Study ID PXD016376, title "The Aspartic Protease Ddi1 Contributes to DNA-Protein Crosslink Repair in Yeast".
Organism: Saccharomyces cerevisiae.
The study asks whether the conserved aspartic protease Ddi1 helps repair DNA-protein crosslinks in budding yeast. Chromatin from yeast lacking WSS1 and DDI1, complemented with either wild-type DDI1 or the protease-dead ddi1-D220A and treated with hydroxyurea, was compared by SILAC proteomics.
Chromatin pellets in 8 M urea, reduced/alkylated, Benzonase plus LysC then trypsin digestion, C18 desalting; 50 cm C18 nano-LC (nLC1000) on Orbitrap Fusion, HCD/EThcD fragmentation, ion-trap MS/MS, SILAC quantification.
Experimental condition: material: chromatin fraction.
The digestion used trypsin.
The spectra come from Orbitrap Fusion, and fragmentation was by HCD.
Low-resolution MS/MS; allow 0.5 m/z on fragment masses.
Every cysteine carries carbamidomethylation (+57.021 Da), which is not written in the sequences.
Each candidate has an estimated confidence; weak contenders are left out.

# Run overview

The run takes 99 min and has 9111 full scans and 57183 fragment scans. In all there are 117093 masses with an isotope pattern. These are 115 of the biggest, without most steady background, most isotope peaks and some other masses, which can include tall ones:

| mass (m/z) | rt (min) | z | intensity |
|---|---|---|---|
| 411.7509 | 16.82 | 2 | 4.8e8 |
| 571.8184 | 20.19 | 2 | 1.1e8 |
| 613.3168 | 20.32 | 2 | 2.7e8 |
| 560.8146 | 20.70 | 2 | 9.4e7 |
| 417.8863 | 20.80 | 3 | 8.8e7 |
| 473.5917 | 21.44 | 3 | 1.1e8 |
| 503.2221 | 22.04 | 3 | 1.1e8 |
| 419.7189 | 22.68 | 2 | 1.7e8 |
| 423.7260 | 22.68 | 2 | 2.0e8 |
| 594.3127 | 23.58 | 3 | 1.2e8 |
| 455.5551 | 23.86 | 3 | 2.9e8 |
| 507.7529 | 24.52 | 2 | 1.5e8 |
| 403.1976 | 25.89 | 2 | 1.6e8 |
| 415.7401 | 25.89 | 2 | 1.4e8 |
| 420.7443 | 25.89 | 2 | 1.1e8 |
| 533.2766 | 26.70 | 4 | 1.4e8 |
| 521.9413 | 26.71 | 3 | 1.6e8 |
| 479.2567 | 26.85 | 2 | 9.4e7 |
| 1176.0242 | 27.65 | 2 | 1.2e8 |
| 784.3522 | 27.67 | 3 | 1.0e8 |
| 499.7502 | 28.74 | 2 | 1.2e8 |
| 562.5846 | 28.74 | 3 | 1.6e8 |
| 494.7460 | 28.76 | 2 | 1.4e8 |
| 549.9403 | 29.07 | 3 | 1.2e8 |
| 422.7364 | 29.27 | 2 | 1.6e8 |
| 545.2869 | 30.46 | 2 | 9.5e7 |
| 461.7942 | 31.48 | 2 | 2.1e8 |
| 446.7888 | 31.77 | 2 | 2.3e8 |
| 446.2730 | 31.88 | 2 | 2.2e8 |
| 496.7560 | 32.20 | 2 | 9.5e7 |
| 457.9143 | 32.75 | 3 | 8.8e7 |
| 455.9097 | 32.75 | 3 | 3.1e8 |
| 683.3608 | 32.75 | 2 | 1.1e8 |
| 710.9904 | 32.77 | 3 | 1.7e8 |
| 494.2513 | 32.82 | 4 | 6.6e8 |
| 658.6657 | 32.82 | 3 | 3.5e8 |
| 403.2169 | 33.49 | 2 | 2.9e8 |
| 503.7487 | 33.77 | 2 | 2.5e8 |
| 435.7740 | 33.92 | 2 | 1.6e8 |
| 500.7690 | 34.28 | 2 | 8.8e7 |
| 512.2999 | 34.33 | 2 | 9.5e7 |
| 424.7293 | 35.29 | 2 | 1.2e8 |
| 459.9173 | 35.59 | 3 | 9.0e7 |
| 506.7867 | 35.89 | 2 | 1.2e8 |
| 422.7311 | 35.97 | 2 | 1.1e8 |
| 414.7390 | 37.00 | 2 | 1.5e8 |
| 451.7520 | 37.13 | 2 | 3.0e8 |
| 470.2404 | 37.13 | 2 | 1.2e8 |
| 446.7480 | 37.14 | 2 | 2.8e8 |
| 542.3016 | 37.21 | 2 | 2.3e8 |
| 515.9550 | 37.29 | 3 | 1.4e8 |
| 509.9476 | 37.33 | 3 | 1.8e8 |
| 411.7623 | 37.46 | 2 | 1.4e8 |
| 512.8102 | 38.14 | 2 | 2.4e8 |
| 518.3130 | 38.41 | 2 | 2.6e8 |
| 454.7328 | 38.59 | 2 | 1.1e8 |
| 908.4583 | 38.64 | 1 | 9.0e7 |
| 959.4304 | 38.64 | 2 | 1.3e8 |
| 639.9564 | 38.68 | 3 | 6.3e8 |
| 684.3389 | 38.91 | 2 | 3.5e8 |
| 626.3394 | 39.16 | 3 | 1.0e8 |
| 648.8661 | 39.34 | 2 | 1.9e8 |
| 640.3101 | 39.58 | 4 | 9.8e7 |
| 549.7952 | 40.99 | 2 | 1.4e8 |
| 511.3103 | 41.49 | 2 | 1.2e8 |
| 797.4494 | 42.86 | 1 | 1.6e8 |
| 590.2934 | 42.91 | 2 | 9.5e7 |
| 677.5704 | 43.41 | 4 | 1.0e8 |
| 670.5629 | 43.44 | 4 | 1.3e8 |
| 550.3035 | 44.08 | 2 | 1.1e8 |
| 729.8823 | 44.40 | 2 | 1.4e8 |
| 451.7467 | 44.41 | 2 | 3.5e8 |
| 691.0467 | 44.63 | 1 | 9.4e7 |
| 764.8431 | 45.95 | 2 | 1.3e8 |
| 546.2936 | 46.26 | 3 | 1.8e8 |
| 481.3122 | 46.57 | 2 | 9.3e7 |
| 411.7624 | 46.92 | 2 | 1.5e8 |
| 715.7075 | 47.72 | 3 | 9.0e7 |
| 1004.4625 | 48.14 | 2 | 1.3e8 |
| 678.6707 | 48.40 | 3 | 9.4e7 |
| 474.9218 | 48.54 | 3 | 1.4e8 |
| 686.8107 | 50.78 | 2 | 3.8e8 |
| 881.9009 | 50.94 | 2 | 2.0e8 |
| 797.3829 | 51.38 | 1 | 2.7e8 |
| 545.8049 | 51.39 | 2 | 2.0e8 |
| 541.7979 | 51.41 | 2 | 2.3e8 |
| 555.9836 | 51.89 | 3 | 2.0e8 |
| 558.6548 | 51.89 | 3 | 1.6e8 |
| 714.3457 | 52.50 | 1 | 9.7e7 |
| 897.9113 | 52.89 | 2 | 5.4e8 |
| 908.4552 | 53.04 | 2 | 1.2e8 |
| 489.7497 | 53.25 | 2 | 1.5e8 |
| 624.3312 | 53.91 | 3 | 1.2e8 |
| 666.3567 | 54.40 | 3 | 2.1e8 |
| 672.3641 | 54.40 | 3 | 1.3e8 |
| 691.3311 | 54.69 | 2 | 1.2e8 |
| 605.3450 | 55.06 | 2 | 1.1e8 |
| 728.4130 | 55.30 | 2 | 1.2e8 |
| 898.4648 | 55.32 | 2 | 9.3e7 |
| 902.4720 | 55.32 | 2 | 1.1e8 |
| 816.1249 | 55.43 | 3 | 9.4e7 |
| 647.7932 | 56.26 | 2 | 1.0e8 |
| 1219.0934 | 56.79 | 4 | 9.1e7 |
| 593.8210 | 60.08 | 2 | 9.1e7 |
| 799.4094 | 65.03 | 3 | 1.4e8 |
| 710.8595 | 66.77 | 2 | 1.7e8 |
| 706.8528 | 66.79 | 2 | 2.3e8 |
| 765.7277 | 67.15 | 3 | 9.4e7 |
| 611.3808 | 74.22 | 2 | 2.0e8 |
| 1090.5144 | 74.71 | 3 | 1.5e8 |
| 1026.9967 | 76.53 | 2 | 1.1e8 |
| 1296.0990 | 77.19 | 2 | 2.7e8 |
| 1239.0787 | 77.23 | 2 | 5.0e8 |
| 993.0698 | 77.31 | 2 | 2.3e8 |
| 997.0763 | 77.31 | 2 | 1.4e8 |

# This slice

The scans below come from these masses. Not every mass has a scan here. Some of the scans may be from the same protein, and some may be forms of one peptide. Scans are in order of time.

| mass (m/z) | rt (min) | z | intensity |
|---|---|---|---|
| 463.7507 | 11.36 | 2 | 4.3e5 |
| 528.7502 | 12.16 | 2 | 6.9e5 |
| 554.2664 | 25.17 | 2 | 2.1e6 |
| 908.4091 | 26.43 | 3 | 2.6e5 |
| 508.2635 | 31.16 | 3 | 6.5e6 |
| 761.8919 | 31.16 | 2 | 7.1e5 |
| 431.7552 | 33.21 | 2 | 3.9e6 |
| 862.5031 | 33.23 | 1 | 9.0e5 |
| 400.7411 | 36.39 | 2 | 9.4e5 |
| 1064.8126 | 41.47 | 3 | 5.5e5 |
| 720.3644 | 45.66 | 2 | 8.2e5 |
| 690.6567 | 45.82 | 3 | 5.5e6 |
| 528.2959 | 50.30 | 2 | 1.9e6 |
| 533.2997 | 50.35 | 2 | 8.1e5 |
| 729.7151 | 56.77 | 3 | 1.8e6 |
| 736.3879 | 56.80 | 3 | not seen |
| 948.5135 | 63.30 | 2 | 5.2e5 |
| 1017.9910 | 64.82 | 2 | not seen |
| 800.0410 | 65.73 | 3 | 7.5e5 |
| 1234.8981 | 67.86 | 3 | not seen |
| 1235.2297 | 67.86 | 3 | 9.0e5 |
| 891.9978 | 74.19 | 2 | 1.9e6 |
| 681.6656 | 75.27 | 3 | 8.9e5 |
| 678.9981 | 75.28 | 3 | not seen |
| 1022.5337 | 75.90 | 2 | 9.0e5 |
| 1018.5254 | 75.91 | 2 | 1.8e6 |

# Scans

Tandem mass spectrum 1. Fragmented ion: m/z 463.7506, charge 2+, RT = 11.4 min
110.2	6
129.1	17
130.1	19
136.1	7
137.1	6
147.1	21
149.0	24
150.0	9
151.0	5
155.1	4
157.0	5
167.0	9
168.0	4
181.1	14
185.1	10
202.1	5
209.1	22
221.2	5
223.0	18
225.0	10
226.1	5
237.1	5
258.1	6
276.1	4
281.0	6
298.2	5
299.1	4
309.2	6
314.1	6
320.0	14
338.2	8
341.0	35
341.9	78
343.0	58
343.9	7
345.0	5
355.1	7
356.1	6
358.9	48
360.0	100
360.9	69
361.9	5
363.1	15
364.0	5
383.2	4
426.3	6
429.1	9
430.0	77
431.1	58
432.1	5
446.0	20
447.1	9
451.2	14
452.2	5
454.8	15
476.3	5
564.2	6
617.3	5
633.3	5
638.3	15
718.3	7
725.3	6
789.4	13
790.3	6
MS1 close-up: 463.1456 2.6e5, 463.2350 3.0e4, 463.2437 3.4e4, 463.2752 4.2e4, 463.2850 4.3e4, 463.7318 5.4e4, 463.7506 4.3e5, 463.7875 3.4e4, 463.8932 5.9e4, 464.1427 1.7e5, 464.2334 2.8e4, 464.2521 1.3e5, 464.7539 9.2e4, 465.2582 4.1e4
Ranked matches:
1) HAEILSEK | 99%
From: Protein MSN1 (MSN1, P22148)
Assigned peaks: 360.0 y6++ | 209.1 b2+ | 147.1 y1+ | 130.1 y1-NH3+ | 129.1 y1-H2O+ | 454.8 precursor-H2O++ | 363.1 y3+ | 320.0 b3-H2O+ | 181.1 a2+ | 451.2 b4+ | 789.4 y7+ | 338.2 b3+ | 718.3 y6+ | 790.3 y7+ isotope | 258.1 y2-H2O+ | 476.3 y4+ | 633.3 b6-H2O+ | 364.0 y3+ isotope | 452.2 b4+ isotope | 276.1 y2+

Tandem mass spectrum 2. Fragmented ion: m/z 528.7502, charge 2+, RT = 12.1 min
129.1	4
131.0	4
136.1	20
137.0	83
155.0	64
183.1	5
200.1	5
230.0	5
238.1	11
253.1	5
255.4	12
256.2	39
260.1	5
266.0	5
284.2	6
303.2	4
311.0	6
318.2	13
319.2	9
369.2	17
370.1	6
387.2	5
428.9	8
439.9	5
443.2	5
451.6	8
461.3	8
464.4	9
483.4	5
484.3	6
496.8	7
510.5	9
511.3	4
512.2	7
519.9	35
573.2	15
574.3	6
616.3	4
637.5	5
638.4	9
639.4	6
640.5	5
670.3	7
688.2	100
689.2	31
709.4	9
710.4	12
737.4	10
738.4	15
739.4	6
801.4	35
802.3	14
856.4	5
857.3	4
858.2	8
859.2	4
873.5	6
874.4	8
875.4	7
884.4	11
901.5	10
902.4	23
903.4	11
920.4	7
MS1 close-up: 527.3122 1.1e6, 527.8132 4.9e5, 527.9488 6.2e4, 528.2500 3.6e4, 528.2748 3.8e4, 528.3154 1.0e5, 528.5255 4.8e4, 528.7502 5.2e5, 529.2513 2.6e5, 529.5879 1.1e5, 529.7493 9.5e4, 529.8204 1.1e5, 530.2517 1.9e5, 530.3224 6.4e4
Ranked matches:
1) R(+10.01)MCDDITK(+8.01) | 99%
From: ATP-dependent RNA helicase DBP2 (DBP2, P24783)
Assigned peaks: 688.2 b5+ | 137.0 y1-H2O+ | 155.0 y1+ | 256.2 y2+ | 519.9 precursor-H2O++ | 801.4 b6+ | 689.2 b5+ isotope | 902.4 b7+ | 369.2 y3+ | 573.2 b4+ | 802.3 b6+ isotope | 238.1 y2-H2O+ | 884.4 b7-H2O+ | 903.4 b7+ isotope | 874.4 a7+ | 670.3 b5-H2O+ | 484.3 y4+ | 370.1 y3+ isotope | 574.3 b4+ isotope

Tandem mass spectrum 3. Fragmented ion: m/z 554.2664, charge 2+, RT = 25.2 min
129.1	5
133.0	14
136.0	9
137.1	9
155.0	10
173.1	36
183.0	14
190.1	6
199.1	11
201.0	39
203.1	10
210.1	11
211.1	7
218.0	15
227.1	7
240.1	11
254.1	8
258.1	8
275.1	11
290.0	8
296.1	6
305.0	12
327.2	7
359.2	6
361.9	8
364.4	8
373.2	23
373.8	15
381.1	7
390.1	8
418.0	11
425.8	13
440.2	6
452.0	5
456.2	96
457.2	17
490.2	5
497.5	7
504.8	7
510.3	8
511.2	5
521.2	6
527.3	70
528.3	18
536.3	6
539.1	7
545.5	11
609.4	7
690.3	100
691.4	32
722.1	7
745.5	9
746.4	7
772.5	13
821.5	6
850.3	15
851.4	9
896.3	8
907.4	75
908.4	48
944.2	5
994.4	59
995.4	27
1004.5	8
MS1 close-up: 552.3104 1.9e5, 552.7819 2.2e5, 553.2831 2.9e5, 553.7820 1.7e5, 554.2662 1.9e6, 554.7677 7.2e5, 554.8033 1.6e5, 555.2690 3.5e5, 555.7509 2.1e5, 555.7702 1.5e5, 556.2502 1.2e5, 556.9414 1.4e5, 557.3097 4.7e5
Ranked matches:
1) LSGCYAPRPS | 99%
From: Small ribosomal subunit protein eS4B (RPS4B, P0CX36)
Assigned peaks: 690.3 y6+ | 456.2 y4+ | 907.4 y8+ | 527.3 y5+ | 994.4 y9+ | 908.4 y8+ isotope | 201.0 b2+ | 173.1 a2+ | 691.4 y6+ isotope | 995.4 y9+ isotope | 528.3 y5+ isotope | 457.2 y4+ isotope | 850.3 y7+ | 183.0 b2-H2O+ | 425.8 y7++ | 240.1 b3-H2O+ | 545.5 precursor-H2O++ | 203.1 y2+ | 851.4 y7+ isotope | 136.0 imm Y | 390.1 a4+ | 258.1 b3+ | 359.2 y3+

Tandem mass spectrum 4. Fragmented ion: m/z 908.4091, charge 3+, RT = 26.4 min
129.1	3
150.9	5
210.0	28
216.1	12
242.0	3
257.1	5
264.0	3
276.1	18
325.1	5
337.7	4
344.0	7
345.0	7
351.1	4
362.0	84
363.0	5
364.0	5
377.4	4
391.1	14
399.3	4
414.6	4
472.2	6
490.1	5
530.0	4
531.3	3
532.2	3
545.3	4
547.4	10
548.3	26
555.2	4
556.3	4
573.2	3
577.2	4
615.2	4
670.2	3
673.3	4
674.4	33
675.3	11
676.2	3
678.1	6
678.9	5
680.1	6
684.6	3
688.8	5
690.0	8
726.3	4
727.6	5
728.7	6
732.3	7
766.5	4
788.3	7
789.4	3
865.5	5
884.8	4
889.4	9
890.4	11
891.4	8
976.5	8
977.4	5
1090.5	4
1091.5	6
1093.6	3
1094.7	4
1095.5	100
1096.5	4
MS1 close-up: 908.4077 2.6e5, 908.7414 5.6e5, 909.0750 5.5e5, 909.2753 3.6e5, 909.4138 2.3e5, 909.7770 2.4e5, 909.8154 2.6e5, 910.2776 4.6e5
Ranked matches:
1) SQQQTNSSNSISQENNSTNPSVDTR | 99%
From: Protein MSN1 (MSN1, P22148)
Assigned peaks: 674.4 y6+ | 276.1 y2+ | 391.1 y3+ | 216.1 b2+ | 675.3 y6+ isotope | 889.4 y8+ | 976.5 y9+ | 788.3 y7+ | 344.0 b3+ | 490.1 y4+ | 977.4 y9+ isotope | 1090.5 y10+ | 577.2 y5+ | 555.2 b5-H2O+ | 789.4 y7+ isotope | 573.2 b5+

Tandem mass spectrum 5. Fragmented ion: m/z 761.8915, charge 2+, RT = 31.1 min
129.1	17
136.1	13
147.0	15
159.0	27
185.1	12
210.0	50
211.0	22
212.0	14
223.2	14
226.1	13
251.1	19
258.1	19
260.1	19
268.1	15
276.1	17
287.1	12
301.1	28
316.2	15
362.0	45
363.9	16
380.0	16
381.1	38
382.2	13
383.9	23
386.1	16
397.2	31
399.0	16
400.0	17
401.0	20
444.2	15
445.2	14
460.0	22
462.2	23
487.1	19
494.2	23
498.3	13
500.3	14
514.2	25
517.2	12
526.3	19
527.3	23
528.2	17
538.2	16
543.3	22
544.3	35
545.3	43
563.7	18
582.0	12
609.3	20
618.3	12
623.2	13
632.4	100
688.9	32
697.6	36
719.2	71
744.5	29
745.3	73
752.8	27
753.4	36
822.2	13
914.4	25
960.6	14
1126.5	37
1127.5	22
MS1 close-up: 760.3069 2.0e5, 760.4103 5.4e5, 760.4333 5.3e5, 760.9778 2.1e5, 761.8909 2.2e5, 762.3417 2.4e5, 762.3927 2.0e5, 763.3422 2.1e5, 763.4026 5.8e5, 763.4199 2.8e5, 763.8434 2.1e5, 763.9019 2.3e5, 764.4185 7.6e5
Ranked matches:
1) ERHDGGFDLVHIK | 99%
From: Small ribosomal subunit protein eS4B (RPS4B, P0CX36)
Assigned peaks: 632.4 b11++ | 1126.5 b10+ | 697.6 y12++ | 688.9 b12++ | 397.2 y3+ | 752.8 precursor-H2O++ | 914.4 b8+ | 1127.5 b10+ isotope | 609.3 y5+ | 258.1 a2+ | 260.1 y2+ | 129.1 y1-H2O+ | 538.2 b4+ | 147.0 y1+ | 268.1 b2-H2O+

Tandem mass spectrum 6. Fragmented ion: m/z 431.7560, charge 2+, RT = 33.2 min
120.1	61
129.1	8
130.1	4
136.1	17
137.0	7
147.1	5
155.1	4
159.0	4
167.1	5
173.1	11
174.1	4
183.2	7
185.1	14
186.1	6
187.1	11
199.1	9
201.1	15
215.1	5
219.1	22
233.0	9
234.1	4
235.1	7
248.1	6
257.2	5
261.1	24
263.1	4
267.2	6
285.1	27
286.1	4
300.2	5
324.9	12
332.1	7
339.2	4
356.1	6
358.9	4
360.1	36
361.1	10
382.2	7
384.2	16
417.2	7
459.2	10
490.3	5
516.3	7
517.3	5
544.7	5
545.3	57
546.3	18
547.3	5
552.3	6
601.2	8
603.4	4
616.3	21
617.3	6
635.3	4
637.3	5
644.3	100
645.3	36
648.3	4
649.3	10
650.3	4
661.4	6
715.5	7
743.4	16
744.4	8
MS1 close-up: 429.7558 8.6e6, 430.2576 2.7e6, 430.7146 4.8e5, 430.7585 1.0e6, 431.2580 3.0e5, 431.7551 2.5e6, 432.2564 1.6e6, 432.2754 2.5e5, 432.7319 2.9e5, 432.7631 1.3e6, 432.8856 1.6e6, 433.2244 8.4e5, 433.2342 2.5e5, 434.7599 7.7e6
Ranked matches:
1) KGVPYVVT | 99%
From: Small ribosomal subunit protein eS4B (RPS4B, P0CX36)
Assigned peaks: 644.3 b6+ | 120.1 y1+ | 545.3 b5+ | 645.3 b6+ isotope | 285.1 b3+ | 219.1 y2+ | 616.3 a6+ | 546.3 b5+ isotope | 136.1 imm Y | 743.4 b7+ | 201.1 y2-H2O+ | 744.4 b7+ isotope | 382.2 b4+ | 715.5 a7+ | 186.1 b2+ | 267.2 b3-H2O+ | 257.2 a3+ | 300.2 y3-H2O+

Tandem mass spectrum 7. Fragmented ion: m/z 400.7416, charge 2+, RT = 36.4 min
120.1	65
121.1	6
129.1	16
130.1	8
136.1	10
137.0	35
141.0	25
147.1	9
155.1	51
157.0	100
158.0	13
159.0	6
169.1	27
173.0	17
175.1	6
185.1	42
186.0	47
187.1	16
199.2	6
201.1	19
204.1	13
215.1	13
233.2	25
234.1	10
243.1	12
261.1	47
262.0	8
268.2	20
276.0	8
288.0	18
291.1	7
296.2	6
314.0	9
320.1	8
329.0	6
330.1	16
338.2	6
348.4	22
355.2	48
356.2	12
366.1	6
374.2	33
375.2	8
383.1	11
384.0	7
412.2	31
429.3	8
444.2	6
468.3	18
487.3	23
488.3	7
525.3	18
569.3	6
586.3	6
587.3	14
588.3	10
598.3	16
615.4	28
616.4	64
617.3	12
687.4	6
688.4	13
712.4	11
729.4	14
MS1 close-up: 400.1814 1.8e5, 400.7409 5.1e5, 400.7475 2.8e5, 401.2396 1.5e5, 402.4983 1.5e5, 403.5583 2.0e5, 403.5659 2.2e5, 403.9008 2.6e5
Ranked matches:
1) ANFISIK(+8.01) | 99%
From: Ribosome biogenesis ATPase RIX7 (RIX7, Q07844)
Assigned peaks: 120.1 imm F | 155.1 y1+ | 355.2 y3+ | 186.0 b2+ | 137.0 y1-H2O+ | 615.4 y5+ | 169.1 b2-NH3+ | 268.2 y2+ | 468.3 y4+ | 729.4 y6+ | 356.2 y3+ isotope | 712.4 y6-NH3+ | 429.3 b4-NH3+ | 338.2 y3-NH3+

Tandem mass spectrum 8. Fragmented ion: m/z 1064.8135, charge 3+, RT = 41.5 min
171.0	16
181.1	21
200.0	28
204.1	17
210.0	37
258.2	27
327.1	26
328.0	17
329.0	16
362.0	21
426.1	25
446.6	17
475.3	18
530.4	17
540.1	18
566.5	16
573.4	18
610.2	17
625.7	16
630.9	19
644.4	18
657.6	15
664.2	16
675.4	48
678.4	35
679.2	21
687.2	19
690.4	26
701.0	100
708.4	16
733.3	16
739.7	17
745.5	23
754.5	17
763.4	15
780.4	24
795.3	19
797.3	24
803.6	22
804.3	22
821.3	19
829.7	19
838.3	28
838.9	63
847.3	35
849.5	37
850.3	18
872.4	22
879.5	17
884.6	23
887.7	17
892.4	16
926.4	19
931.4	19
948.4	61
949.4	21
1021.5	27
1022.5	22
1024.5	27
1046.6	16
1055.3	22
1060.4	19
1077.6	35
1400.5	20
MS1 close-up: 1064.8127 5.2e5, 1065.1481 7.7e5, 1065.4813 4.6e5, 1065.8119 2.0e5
Ranked matches:
1) VSPNHENAVESNAQESVPTFEEEQYETK | 90%
From: Protein MSN1 (MSN1, P22148)
Assigned peaks: 701.0 y11++ | 948.4 b9+ | 675.4 b13++ | 849.5 b8+ | 847.3 b16++ | 1077.6 b10+ | 838.3 b16-H2O++ | 797.3 y6+ | 780.4 y6-NH3+ | 1055.3 y8+ | 804.3 b15++ | 949.4 b9+ isotope | 1400.5 y11+ | 931.4 b9-NH3+ | 926.4 y7+ | 1060.4 b10-NH3+ or b20-H2O++ | 540.1 y4+ | 850.3 b8+ isotope | 739.7 b14++ | 664.2 b6+

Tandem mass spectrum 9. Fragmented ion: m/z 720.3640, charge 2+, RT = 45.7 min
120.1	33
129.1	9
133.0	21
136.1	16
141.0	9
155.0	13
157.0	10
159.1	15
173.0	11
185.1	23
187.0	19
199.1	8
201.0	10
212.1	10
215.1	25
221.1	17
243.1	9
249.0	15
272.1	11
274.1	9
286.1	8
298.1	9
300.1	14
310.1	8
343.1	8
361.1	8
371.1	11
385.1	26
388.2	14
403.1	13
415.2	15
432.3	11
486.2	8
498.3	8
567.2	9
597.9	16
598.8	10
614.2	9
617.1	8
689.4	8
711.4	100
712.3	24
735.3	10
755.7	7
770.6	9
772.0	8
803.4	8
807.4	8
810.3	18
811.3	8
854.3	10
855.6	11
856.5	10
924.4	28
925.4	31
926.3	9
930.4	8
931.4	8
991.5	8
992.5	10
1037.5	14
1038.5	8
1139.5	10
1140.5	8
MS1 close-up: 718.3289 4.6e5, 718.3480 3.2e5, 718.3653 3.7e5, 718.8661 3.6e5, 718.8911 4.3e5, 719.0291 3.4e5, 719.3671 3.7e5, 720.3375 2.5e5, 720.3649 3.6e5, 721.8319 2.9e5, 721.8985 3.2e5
Ranked matches:
1) EICLNVPNEVSR(+10.01) | 99%
From: Ribosome biogenesis ATPase RIX7 (RIX7, Q07844)
Assigned peaks: 924.4 y8+ | 385.1 b3-H2O+ | 215.1 a2+ | 185.1 y1+ | 810.3 y7+ | 1037.5 y9+ | 403.1 b3+ | 371.1 y3+ | 272.1 y2+ | 243.1 b2+ | 614.2 y5+ | 1038.5 y9+ isotope | 811.3 y7+ isotope

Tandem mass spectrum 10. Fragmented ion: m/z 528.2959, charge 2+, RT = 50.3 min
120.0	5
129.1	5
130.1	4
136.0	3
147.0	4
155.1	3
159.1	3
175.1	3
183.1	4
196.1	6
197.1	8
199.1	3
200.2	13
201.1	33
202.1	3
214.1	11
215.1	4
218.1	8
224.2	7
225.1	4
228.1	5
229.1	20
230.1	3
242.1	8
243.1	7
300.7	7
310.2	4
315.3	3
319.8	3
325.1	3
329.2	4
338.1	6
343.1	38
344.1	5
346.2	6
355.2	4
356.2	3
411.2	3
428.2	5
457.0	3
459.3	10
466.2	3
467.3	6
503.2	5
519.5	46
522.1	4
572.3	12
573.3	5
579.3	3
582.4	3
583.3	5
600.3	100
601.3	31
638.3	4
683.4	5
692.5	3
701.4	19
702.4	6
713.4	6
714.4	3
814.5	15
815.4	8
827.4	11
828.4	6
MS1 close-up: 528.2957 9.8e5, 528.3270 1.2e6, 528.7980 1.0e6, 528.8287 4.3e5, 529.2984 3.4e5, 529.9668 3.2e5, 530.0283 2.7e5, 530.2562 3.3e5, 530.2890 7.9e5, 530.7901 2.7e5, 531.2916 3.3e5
Ranked matches:
1) DLNIPTLNR | 98%
From: 60S ribosomal subunit assembly/export protein LOC1 (LOC1, P43586)
Assigned peaks: 600.3 y5+ | 519.5 precursor-H2O++ | 343.1 b3+ | 201.1 a2+ | 601.3 y5+ isotope | 229.1 b2+ | 827.4 y7+ | 713.4 y6+ | 828.4 y7+ isotope | 583.3 y5-NH3+ | 428.2 a4+ | 503.2 y4+ | 325.1 b3-H2O+ | 175.1 y1+ | 714.4 y6+ isotope | 582.4 y5-H2O+

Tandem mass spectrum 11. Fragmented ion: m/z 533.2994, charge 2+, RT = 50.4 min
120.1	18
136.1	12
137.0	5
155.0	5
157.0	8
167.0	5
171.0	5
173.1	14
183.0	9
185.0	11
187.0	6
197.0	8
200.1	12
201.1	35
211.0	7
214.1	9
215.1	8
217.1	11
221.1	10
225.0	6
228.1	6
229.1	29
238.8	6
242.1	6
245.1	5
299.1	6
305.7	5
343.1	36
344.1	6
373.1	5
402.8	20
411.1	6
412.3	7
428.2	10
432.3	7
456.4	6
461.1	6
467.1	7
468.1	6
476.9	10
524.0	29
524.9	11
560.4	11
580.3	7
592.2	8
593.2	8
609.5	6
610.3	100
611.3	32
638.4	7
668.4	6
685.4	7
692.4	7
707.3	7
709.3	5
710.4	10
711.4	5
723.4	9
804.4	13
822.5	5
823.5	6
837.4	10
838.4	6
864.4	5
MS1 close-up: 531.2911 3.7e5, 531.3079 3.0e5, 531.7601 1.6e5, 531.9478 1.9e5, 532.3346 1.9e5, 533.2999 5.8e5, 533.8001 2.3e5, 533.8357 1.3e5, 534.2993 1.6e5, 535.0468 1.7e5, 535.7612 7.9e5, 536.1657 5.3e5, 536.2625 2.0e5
Compared with scan 10, the neutral mass is about 10.01 Da heavier. The peaks in common include scan 10's b2+ and b3+. Moved by the same mass: that scan's y1+ to 185.0, y5+ to 610.3, y6+ to 723.4, y7+ to 837.4.
Ranked matches:
1) DLNIPTLNR(+10.01) | 99%
From: 60S ribosomal subunit assembly/export protein LOC1 (LOC1, P43586)
Assigned peaks: 610.3 y5+ | 343.1 b3+ | 201.1 a2+ | 611.3 y5+ isotope | 229.1 b2+ | 185.0 y1+ | 837.4 y7+ | 428.2 a4+ | 723.4 y6+ | 412.3 y3+ | 211.0 b2-H2O+ | 299.1 y2+ | 838.4 y7+ isotope | 305.7 y5++ | 864.4 b8-NH3+

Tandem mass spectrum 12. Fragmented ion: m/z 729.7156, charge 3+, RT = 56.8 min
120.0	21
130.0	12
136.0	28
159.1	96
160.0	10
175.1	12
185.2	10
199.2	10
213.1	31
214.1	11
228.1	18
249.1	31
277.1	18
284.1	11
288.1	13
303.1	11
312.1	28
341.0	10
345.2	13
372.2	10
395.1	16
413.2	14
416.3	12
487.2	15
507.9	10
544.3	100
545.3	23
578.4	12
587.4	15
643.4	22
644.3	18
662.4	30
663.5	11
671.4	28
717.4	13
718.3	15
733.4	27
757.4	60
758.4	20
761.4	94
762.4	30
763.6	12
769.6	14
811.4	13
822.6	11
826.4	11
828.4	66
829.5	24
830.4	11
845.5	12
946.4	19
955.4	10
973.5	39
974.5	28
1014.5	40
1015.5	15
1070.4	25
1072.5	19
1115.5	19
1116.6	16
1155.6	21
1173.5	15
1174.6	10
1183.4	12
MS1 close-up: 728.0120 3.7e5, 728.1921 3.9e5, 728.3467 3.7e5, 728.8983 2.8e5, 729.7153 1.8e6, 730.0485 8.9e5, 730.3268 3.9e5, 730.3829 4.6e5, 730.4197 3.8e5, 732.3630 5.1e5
Ranked matches:
1) REGFATVPDVTWANVGALQR | 99%
From: Ribosome biogenesis ATPase RIX7 (RIX7, Q07844)
Assigned peaks: 544.3 y5+ | 159.1 imm W | 761.4 b7+ | 828.4 y8+ | 757.4 y7+ | 1014.5 y9+ | 973.5 b9+ | 762.4 b7+ isotope | 662.4 b6+ | 671.4 b12-H2O++ | 974.5 b9+ isotope | 733.4 a7+ | 829.5 y8+ isotope | 545.3 y5+ isotope | 643.4 y6+ | 1155.6 b11-H2O+ | 120.0 imm F | 758.4 y7+ isotope | 1072.5 b10+ | 1115.5 y10+ | 1116.6 y10+ isotope | 487.2 y4+ or b9++ | 587.4 b11++ | 1173.5 b11+ | 1015.5 y9+ isotope | 811.4 y8-NH3+ | 578.4 b11-H2O++ | 175.1 y1+ | 416.3 y3+ | 663.5 b6+ isotope | 822.6 b15++ | 303.1 y2+ | 1174.6 b11+ isotope | 507.9 y9++ | 955.4 b9-H2O+

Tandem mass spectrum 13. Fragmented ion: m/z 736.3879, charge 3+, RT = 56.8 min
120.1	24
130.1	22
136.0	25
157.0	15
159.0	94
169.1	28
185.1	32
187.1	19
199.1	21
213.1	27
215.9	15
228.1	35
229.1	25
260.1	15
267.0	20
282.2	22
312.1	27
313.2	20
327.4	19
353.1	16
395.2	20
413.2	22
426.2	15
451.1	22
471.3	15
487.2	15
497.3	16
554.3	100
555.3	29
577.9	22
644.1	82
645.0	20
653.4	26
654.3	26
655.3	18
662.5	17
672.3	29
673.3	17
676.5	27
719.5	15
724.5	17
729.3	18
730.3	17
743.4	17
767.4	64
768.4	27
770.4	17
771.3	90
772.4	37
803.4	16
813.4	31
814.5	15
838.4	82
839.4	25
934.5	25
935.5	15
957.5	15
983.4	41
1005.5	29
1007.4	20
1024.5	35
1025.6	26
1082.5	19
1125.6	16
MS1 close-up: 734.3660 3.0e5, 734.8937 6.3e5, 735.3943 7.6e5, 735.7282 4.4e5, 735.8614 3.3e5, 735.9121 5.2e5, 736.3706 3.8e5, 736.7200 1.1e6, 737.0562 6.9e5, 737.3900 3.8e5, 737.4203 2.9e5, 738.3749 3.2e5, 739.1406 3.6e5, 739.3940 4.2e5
Ranked matches:
1) R(+10.01)EGFATVPDVTWANVGALQR(+10.01) | 99%
From: Ribosome biogenesis ATPase RIX7 (RIX7, Q07844)
Assigned peaks: 554.3 y5+ | 159.0 imm W | 771.3 b7+ | 838.4 y8+ | 767.4 y7+ | 983.4 b9+ | 772.4 b7+ isotope | 1024.5 y9+ | 185.1 y1+ | 672.3 b6+ | 555.3 y5+ isotope | 676.5 b12-H2O++ | 653.4 y6+ | 1025.6 y9+ isotope | 839.4 y8+ isotope | 120.1 imm F | 313.2 y2+ | 1082.5 b10+ | 327.4 y6++ | 743.4 a7+ | 1125.6 y10+ | 497.3 y4+ | 353.1 b3+ | 426.2 y3+

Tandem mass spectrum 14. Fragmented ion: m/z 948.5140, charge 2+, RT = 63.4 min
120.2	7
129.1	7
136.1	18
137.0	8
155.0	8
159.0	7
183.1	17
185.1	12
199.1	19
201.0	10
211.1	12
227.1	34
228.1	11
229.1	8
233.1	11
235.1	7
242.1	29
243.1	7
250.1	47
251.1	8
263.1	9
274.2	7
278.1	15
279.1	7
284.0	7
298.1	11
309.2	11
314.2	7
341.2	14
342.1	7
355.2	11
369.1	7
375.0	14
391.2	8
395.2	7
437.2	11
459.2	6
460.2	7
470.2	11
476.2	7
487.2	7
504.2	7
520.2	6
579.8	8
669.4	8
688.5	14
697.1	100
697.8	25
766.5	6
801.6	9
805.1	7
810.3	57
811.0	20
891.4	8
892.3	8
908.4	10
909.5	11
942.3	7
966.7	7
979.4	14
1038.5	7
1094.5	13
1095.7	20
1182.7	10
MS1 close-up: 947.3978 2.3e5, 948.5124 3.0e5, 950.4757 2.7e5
Ranked matches:
1) NYPEPLSGEQLSLLSIK(+8.01) | 99%
From: Ribosome biogenesis ATPase RIX7 (RIX7, Q07844)
Assigned peaks: 697.1 y13++ or b6-NH3+ | 810.3 y15++ | 250.1 a2+ | 1095.7 y10+ | 136.1 imm Y | 278.1 b2+ | 375.0 b3+ | 355.2 y3+ | 909.5 y8+ | 1182.7 y11+ | 891.4 y16++ or y8-H2O+ | 155.0 y1+ | 487.2 b4-NH3+ | 476.2 a4+ | 1038.5 y9+ | 504.2 b4+

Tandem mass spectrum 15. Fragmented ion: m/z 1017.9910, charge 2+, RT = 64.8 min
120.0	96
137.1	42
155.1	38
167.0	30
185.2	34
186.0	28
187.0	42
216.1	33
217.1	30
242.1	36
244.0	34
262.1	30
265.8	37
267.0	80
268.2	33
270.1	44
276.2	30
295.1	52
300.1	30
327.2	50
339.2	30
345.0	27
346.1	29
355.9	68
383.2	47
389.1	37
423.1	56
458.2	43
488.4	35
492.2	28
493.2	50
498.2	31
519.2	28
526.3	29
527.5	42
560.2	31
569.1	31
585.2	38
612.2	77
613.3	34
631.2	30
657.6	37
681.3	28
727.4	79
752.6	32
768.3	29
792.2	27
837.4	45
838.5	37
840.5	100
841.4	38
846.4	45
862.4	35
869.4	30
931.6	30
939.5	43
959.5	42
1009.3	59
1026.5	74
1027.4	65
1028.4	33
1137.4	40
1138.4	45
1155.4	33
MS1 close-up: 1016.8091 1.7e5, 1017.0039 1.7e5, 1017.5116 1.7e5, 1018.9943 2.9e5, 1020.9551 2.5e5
Ranked matches:
1) FFQSEEIQSVLDNDLDK(+8.01) | 99%
From: Ribosome biogenesis ATPase RIX7 (RIX7, Q07844)
Assigned peaks: 840.5 y7+ | 267.0 a2+ | 727.4 y6+ | 612.2 y5+ | 1026.5 y9+ | 423.1 b3+ | 295.1 b2+ | 493.2 b4-NH3+ | 383.2 y3+ | 270.1 y2+ | 939.5 y8+ | 137.1 y1-H2O+ | 841.4 y7+ isotope | 155.1 y1+ | 613.3 y5+ isotope | 498.2 y4+ | 768.3 b6+ | 492.2 b4-H2O+

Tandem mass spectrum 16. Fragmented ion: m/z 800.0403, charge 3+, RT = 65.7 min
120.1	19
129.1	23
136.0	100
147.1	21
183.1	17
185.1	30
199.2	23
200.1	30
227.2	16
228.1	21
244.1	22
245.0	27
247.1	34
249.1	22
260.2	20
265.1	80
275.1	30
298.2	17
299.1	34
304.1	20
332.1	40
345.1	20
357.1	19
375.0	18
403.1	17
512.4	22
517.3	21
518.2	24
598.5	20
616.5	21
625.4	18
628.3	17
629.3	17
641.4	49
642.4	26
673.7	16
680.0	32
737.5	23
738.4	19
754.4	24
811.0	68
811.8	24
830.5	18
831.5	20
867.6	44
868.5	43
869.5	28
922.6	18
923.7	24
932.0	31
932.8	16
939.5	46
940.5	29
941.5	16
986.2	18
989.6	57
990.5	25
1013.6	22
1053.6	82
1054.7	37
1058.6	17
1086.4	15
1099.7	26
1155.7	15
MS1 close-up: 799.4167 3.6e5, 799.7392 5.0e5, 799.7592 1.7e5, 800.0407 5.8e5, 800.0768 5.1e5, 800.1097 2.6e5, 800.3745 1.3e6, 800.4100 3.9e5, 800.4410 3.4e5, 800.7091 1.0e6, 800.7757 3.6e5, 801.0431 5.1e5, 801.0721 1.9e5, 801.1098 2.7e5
Ranked matches:
1) EYGADELFDYHDIDVVEQIK | 99%
From: Uncharacterized protein YLR460C (YLR460C, P54007)
Assigned peaks: 136.0 imm Y | 1053.6 y18++ | 265.1 a2+ | 811.0 y13++ | 989.6 y16++ | 867.6 y14++ | 332.1 b3-H2O+ | 680.0 y11++ | 932.0 y15++ | 275.1 b2-H2O+ | 518.2 b5-H2O+ | 737.5 y12++ | 129.1 y1-H2O+ | 517.3 y4+ | 147.1 y1+ | 616.5 y5+ | 260.2 y2+ | 598.5 y10++ | 120.1 imm F | 830.5 y7+ | 403.1 b4-H2O+ | 1058.6 y9+

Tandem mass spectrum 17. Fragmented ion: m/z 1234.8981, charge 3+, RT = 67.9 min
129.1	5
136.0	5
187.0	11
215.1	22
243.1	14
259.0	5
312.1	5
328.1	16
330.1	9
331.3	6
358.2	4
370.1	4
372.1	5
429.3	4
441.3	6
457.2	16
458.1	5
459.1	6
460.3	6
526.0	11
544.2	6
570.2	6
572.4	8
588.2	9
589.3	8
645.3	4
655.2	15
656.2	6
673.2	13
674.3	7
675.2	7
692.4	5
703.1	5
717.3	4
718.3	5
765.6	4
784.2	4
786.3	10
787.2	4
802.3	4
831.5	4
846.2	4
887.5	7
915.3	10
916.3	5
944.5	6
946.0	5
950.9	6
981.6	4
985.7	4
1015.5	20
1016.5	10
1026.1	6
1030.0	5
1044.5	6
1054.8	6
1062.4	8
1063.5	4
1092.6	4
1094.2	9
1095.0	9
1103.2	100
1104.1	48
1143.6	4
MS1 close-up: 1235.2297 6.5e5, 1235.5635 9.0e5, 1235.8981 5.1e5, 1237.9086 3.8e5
Ranked matches:
1) DVIESELEEFGSYPGYNNEEEEKPSLEEELAK | 99%
From: Ribosome biogenesis ATPase RIX7 (RIX7, Q07844)
Assigned peaks: 1103.2 y19++ | 215.1 b2+ | 1015.5 y9+ | 328.1 b3+ | 457.2 b4+ | 655.2 b6-H2O+ | 673.2 b6+ | 187.0 a2+ | 1016.5 y9+ isotope | 915.3 b8+ | 786.3 b7+ | 1094.2 y19-H2O++ | 674.3 b6+ isotope | 1044.5 b9+ | 460.3 y4+ | 544.2 b5+ | 656.2 b6-H2O+ isotope | 944.5 y16++ | 1026.1 y17++ | 916.3 b8+ isotope | 458.1 b4+ isotope | 136.0 imm Y | 129.1 y1-H2O+ | 718.3 y6+ | 831.5 y7+ | 1143.6 y10+ | 787.2 b7+ isotope | 645.3 a6+

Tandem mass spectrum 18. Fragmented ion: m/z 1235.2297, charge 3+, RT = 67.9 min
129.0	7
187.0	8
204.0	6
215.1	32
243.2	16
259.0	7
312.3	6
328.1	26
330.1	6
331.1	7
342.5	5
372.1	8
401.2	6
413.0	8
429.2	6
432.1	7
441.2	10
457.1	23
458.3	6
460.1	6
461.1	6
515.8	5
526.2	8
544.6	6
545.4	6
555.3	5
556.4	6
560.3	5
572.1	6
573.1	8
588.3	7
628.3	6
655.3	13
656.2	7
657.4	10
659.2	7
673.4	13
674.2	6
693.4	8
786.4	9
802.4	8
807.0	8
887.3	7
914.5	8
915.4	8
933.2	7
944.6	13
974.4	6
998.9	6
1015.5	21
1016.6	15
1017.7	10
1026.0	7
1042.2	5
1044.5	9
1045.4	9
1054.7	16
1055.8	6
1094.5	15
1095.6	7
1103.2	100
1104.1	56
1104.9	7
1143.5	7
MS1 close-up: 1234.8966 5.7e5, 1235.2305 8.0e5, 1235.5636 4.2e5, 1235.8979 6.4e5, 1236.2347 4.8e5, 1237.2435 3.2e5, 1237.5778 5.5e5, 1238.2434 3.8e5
Ranked matches:
1) DVIESELEEFGSYPGYNNEEEEKPSLEEELAK selected as M+1 | 99%
From: Ribosome biogenesis ATPase RIX7 (RIX7, Q07844)
Assigned peaks: 1103.2 y19++ | 215.1 b2+ | 328.1 b3+ | 457.1 b4+ | 1015.5 y9+ | 1054.7 y18++ | 1016.6 y9+ isotope | 673.4 b6+ | 944.6 y16++ | 655.3 b6-H2O+ | 1044.5 b9+ | 786.4 b7+ | 187.0 a2+ | 526.2 b5-H2O+ | 915.4 b8+ | 1143.5 y10+ | 1026.0 y17++ | 656.2 b6-H2O+ isotope | 674.2 b6+ isotope | 458.3 b4+ isotope | 429.2 a4+

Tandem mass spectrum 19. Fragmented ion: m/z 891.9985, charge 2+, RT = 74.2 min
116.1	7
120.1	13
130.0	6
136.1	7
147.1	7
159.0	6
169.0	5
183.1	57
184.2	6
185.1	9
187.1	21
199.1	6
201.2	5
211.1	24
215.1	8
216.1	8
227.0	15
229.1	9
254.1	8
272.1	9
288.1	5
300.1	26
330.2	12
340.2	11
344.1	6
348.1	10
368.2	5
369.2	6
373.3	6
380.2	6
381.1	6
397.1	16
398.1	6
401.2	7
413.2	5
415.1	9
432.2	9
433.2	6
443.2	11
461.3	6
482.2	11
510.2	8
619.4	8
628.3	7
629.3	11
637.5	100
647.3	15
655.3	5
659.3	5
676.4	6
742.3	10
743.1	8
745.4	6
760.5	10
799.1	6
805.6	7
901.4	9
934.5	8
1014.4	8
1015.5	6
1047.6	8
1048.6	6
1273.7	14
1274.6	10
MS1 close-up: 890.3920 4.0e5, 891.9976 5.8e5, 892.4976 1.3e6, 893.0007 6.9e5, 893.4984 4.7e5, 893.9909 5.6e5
Ranked matches:
1) EGIPIPELEEGFVLIK | 99%
From: Uncharacterized protein YLR460C (YLR460C, P54007)
Assigned peaks: 637.5 y11++ | 300.1 b3+ | 187.1 b2+ | 397.1 b4+ | 1273.7 y11+ | 120.1 imm F | 482.2 a5+ | 1274.6 y11+ isotope | 742.3 y13++ | 272.1 a3+ | 934.5 y8+ | 1047.6 y9+ | 619.4 y5+ | 510.2 b5+ | 147.1 y1+ | 805.6 y7+ | 159.0 a2+ | 676.4 y6+ | 373.3 y3+ | 1048.6 y9+ isotope | 398.1 b4+ isotope | 799.1 y14++ | 130.0 y1-NH3+ | 369.2 a4+ | 659.3 y6-NH3+ | 169.0 b2-H2O+

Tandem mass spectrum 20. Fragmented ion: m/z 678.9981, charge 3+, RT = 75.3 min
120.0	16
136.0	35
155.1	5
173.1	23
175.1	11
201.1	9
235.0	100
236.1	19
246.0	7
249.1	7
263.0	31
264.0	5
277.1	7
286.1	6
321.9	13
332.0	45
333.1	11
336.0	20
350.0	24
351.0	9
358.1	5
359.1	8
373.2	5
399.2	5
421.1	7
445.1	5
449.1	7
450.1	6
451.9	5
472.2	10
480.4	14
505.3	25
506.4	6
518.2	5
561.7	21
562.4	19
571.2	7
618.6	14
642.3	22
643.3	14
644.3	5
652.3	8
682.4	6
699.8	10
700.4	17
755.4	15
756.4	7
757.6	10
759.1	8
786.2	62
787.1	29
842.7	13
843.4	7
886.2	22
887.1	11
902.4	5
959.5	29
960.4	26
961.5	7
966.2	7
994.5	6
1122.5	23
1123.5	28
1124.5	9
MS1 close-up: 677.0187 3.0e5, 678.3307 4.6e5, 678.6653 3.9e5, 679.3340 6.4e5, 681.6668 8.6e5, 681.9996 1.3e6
Ranked matches:
1) DFSIGDYIYGFIHGSSVR selected as M+2 | 99%
From: Uncharacterized protein YLR460C (YLR460C, P54007) (or a close relative)
Assigned peaks: 235.0 a2+ | 786.2 y14++ | 332.0 b3-H2O+ | 136.0 imm Y | 263.0 b2+ | 959.5 y9+ or y17++ | 505.3 y5+ | 350.0 b3+ | 1122.5 y10+ | 886.2 y16++ | 642.3 y6+ | 561.7 y10++ | 120.0 imm F | 755.4 y7+ | 618.6 y11++ | 480.4 y9++ | 842.7 y15++ | 321.9 y6++ | 175.1 y1+ | 757.6 y13++ | 699.8 y12++ | 756.4 y7+ isotope | 506.4 y5+ isotope | 445.1 b4-H2O+ | 451.9 y8++ | 902.4 y8+

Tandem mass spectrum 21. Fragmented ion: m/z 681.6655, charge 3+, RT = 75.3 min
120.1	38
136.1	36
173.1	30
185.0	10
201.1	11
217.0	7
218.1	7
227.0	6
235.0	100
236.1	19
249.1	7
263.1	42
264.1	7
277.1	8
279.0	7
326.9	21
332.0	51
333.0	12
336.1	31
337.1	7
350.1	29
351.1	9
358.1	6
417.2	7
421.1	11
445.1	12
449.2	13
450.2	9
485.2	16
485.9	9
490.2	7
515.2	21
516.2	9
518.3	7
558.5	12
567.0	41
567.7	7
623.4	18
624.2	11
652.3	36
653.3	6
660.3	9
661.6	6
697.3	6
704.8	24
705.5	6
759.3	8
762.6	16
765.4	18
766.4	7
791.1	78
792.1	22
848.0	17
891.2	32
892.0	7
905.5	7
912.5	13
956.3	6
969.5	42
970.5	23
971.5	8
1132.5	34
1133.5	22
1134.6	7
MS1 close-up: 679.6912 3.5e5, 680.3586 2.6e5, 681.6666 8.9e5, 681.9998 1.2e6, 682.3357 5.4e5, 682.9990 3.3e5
Ranked matches:
1) DFSIGDYIYGFIHGSSVR(+10.01) | 99%
From: Uncharacterized protein YLR460C (YLR460C, P54007) (or a close relative)
Assigned peaks: 235.0 a2+ | 791.1 y14++ | 332.0 b3-H2O+ | 969.5 y9+ | 263.1 b2+ | 567.0 y10++ | 120.1 imm F | 136.1 imm Y | 652.3 y6+ | 1132.5 y10+ | 891.2 y16++ | 350.1 b3+ | 704.8 y12++ | 970.5 y9+ isotope | 1133.5 y10+ isotope | 326.9 y6++ | 515.2 y5+ | 623.4 y11++ | 765.4 y7+ | 762.6 y13++ | 485.2 y9++ | 912.5 y8+ | 445.1 b4-H2O+ | 185.0 y1+ | 516.2 y5+ isotope | 351.1 b3+ isotope | 766.4 y7+ isotope | 653.3 y6+ isotope

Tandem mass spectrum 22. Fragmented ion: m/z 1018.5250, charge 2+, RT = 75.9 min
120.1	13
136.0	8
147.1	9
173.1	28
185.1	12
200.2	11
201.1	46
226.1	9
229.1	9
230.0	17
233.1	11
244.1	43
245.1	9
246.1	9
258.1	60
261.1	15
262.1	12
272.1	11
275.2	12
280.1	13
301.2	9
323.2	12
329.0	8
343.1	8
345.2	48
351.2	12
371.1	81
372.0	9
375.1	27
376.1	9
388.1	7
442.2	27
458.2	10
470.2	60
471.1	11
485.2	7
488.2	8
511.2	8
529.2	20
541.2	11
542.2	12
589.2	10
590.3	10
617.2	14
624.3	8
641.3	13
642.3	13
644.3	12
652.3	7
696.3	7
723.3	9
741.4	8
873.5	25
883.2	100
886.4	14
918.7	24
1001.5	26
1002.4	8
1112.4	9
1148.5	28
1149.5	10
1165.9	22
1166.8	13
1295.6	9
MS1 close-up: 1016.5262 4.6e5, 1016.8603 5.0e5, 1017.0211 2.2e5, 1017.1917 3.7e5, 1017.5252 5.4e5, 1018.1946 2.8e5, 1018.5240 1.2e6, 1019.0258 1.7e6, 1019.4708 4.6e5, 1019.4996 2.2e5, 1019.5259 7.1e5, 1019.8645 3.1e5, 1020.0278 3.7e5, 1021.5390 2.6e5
Ranked matches:
1) SLAPCLVFFDEIDAITPK | 99%
From: Ribosome biogenesis ATPase RIX7 (RIX7, Q07844)
Assigned peaks: 883.2 y15++ | 345.2 y3+ | 201.1 b2+ | 244.1 y2+ or a3+ | 1148.5 y10+ | 173.1 a2+ | 1001.5 y9+ | 918.7 y16++ | 529.2 y5+ or b5+ | 886.4 y8+ | 120.1 imm F | 642.3 b6+ | 351.2 b4-H2O+ | 644.3 y6+ | 272.1 b3+ | 1149.5 y10+ isotope | 458.2 y4+ | 723.3 b7-H2O+ | 226.1 y2-H2O+ | 147.1 y1+ | 1295.6 y11+ | 1002.4 y9+ isotope | 511.2 b5-H2O+ | 624.3 b6-H2O+ | 741.4 b7+

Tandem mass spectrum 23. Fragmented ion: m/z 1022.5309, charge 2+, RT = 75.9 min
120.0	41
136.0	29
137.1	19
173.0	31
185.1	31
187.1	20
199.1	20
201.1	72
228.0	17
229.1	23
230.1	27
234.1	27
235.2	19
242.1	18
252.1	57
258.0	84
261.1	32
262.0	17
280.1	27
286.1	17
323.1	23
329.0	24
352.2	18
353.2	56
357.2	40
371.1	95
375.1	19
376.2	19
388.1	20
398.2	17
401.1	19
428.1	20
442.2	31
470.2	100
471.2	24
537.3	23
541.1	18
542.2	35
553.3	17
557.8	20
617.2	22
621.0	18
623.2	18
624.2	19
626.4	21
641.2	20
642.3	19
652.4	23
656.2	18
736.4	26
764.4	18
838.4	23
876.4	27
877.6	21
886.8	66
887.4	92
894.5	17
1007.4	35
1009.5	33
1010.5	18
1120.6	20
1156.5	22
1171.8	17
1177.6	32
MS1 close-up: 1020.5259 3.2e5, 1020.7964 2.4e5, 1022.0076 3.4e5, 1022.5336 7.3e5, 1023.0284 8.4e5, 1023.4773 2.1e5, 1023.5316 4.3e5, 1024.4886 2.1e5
Against scan 22, the neutral mass is about 8.01 Da heavier. The peaks in common include scan 22's b2+. Shifted by that mass: that scan's y3+ to 353.2, y6+ to 652.4, y8+ to 894.5, y9+ to 1009.5, y10+ to 1156.5.
Ranked matches:
1) SLAPCLVFFDEIDAITPK(+8.01) | 99%
From: Ribosome biogenesis ATPase RIX7 (RIX7, Q07844)
Assigned peaks: 887.4 y15++ | 201.1 b2+ | 252.1 y2+ | 353.2 y3+ | 120.0 imm F | 1009.5 y9+ | 173.0 a2+ | 876.4 y8-H2O+ | 234.1 y2-H2O+ | 537.3 y5+ | 652.4 y6+ | 838.4 y14++ | 1156.5 y10+ | 624.2 b6-H2O+ | 1010.5 y9+ isotope | 894.5 y8+

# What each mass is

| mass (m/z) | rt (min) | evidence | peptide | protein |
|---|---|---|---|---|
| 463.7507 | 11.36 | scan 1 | HAEILSEK | MSN1 |
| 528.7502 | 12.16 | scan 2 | R(+10.01)MCDDITK(+8.01) | DBP2 |
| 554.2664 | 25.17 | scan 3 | LSGCYAPRPS | RPS4B |
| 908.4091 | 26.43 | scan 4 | SQQQTNSSNSISQENNSTNPSVDTR | MSN1 |
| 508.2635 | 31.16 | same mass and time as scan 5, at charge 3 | ERHDGGFDLVHIK | RPS4B |
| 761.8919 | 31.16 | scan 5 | ERHDGGFDLVHIK | RPS4B |
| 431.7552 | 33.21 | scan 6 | KGVPYVVT | RPS4B |
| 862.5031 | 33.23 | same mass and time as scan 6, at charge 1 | KGVPYVVT | RPS4B |
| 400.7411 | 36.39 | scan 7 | ANFISIK(+8.01) | RIX7 |
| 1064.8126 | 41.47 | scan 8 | VSPNHENAVESNAQESVPTFEEEQYETK | MSN1 |
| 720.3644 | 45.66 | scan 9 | EICLNVPNEVSR(+10.01) | RIX7 |
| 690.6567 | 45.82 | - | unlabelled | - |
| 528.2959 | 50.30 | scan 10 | DLNIPTLNR | LOC1 |
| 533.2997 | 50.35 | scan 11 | DLNIPTLNR(+10.01) | LOC1 |
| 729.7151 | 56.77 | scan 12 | REGFATVPDVTWANVGALQR | RIX7 |
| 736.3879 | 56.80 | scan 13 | R(+10.01)EGFATVPDVTWANVGALQR(+10.01) | RIX7 |
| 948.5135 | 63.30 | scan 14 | NYPEPLSGEQLSLLSIK(+8.01) | RIX7 |
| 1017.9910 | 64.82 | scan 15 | FFQSEEIQSVLDNDLDK(+8.01) | RIX7 |
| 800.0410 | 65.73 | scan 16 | EYGADELFDYHDIDVVEQIK | YLR460C |
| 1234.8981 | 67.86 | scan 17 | DVIESELEEFGSYPGYNNEEEEKPSLEEELAK | RIX7 |
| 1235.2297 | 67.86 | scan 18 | DVIESELEEFGSYPGYNNEEEEKPSLEEELAK selected as M+1 | RIX7 |
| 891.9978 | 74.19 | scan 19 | EGIPIPELEEGFVLIK | YLR460C |
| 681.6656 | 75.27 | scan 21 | DFSIGDYIYGFIHGSSVR(+10.01) | YLR460C (or a close relative) |
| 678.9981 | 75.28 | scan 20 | DFSIGDYIYGFIHGSSVR selected as M+2 | YLR460C (or a close relative) |
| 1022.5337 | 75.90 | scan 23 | SLAPCLVFFDEIDAITPK(+8.01) | RIX7 |
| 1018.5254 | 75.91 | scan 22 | SLAPCLVFFDEIDAITPK | RIX7 |

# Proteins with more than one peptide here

- Scans 1, 4 and 8: 3 peptides of Protein MSN1 (MSN1, P22148). These scans cover residues 79-86, 162-186 and 237-264 of its 382 residues.
- Scans 3, 5 and 6: 3 peptides of Small ribosomal subunit protein eS4B (RPS4B, P0CX36). These scans cover residues 23-32, 134-141 and 199-211 of its 261 residues.
- Scans 7, 9, 12, 13, 14, 15, 17, 18, 22 and 23: 7 peptides of Ribosome biogenesis ATPase RIX7 (RIX7, Q07844). These scans cover residues 102-133, 296-313, 372-383, 488-504, 521-540, 593-599 and 760-776 of its 837 residues.
- Scans 16, 19, 20 and 21: 3 peptides of Uncharacterized protein YLR460C (YLR460C, P54007). These scans cover residues 23-38, 82-99 and 218-237 of its 376 residues. 1 of the peptides could also come from a close relative.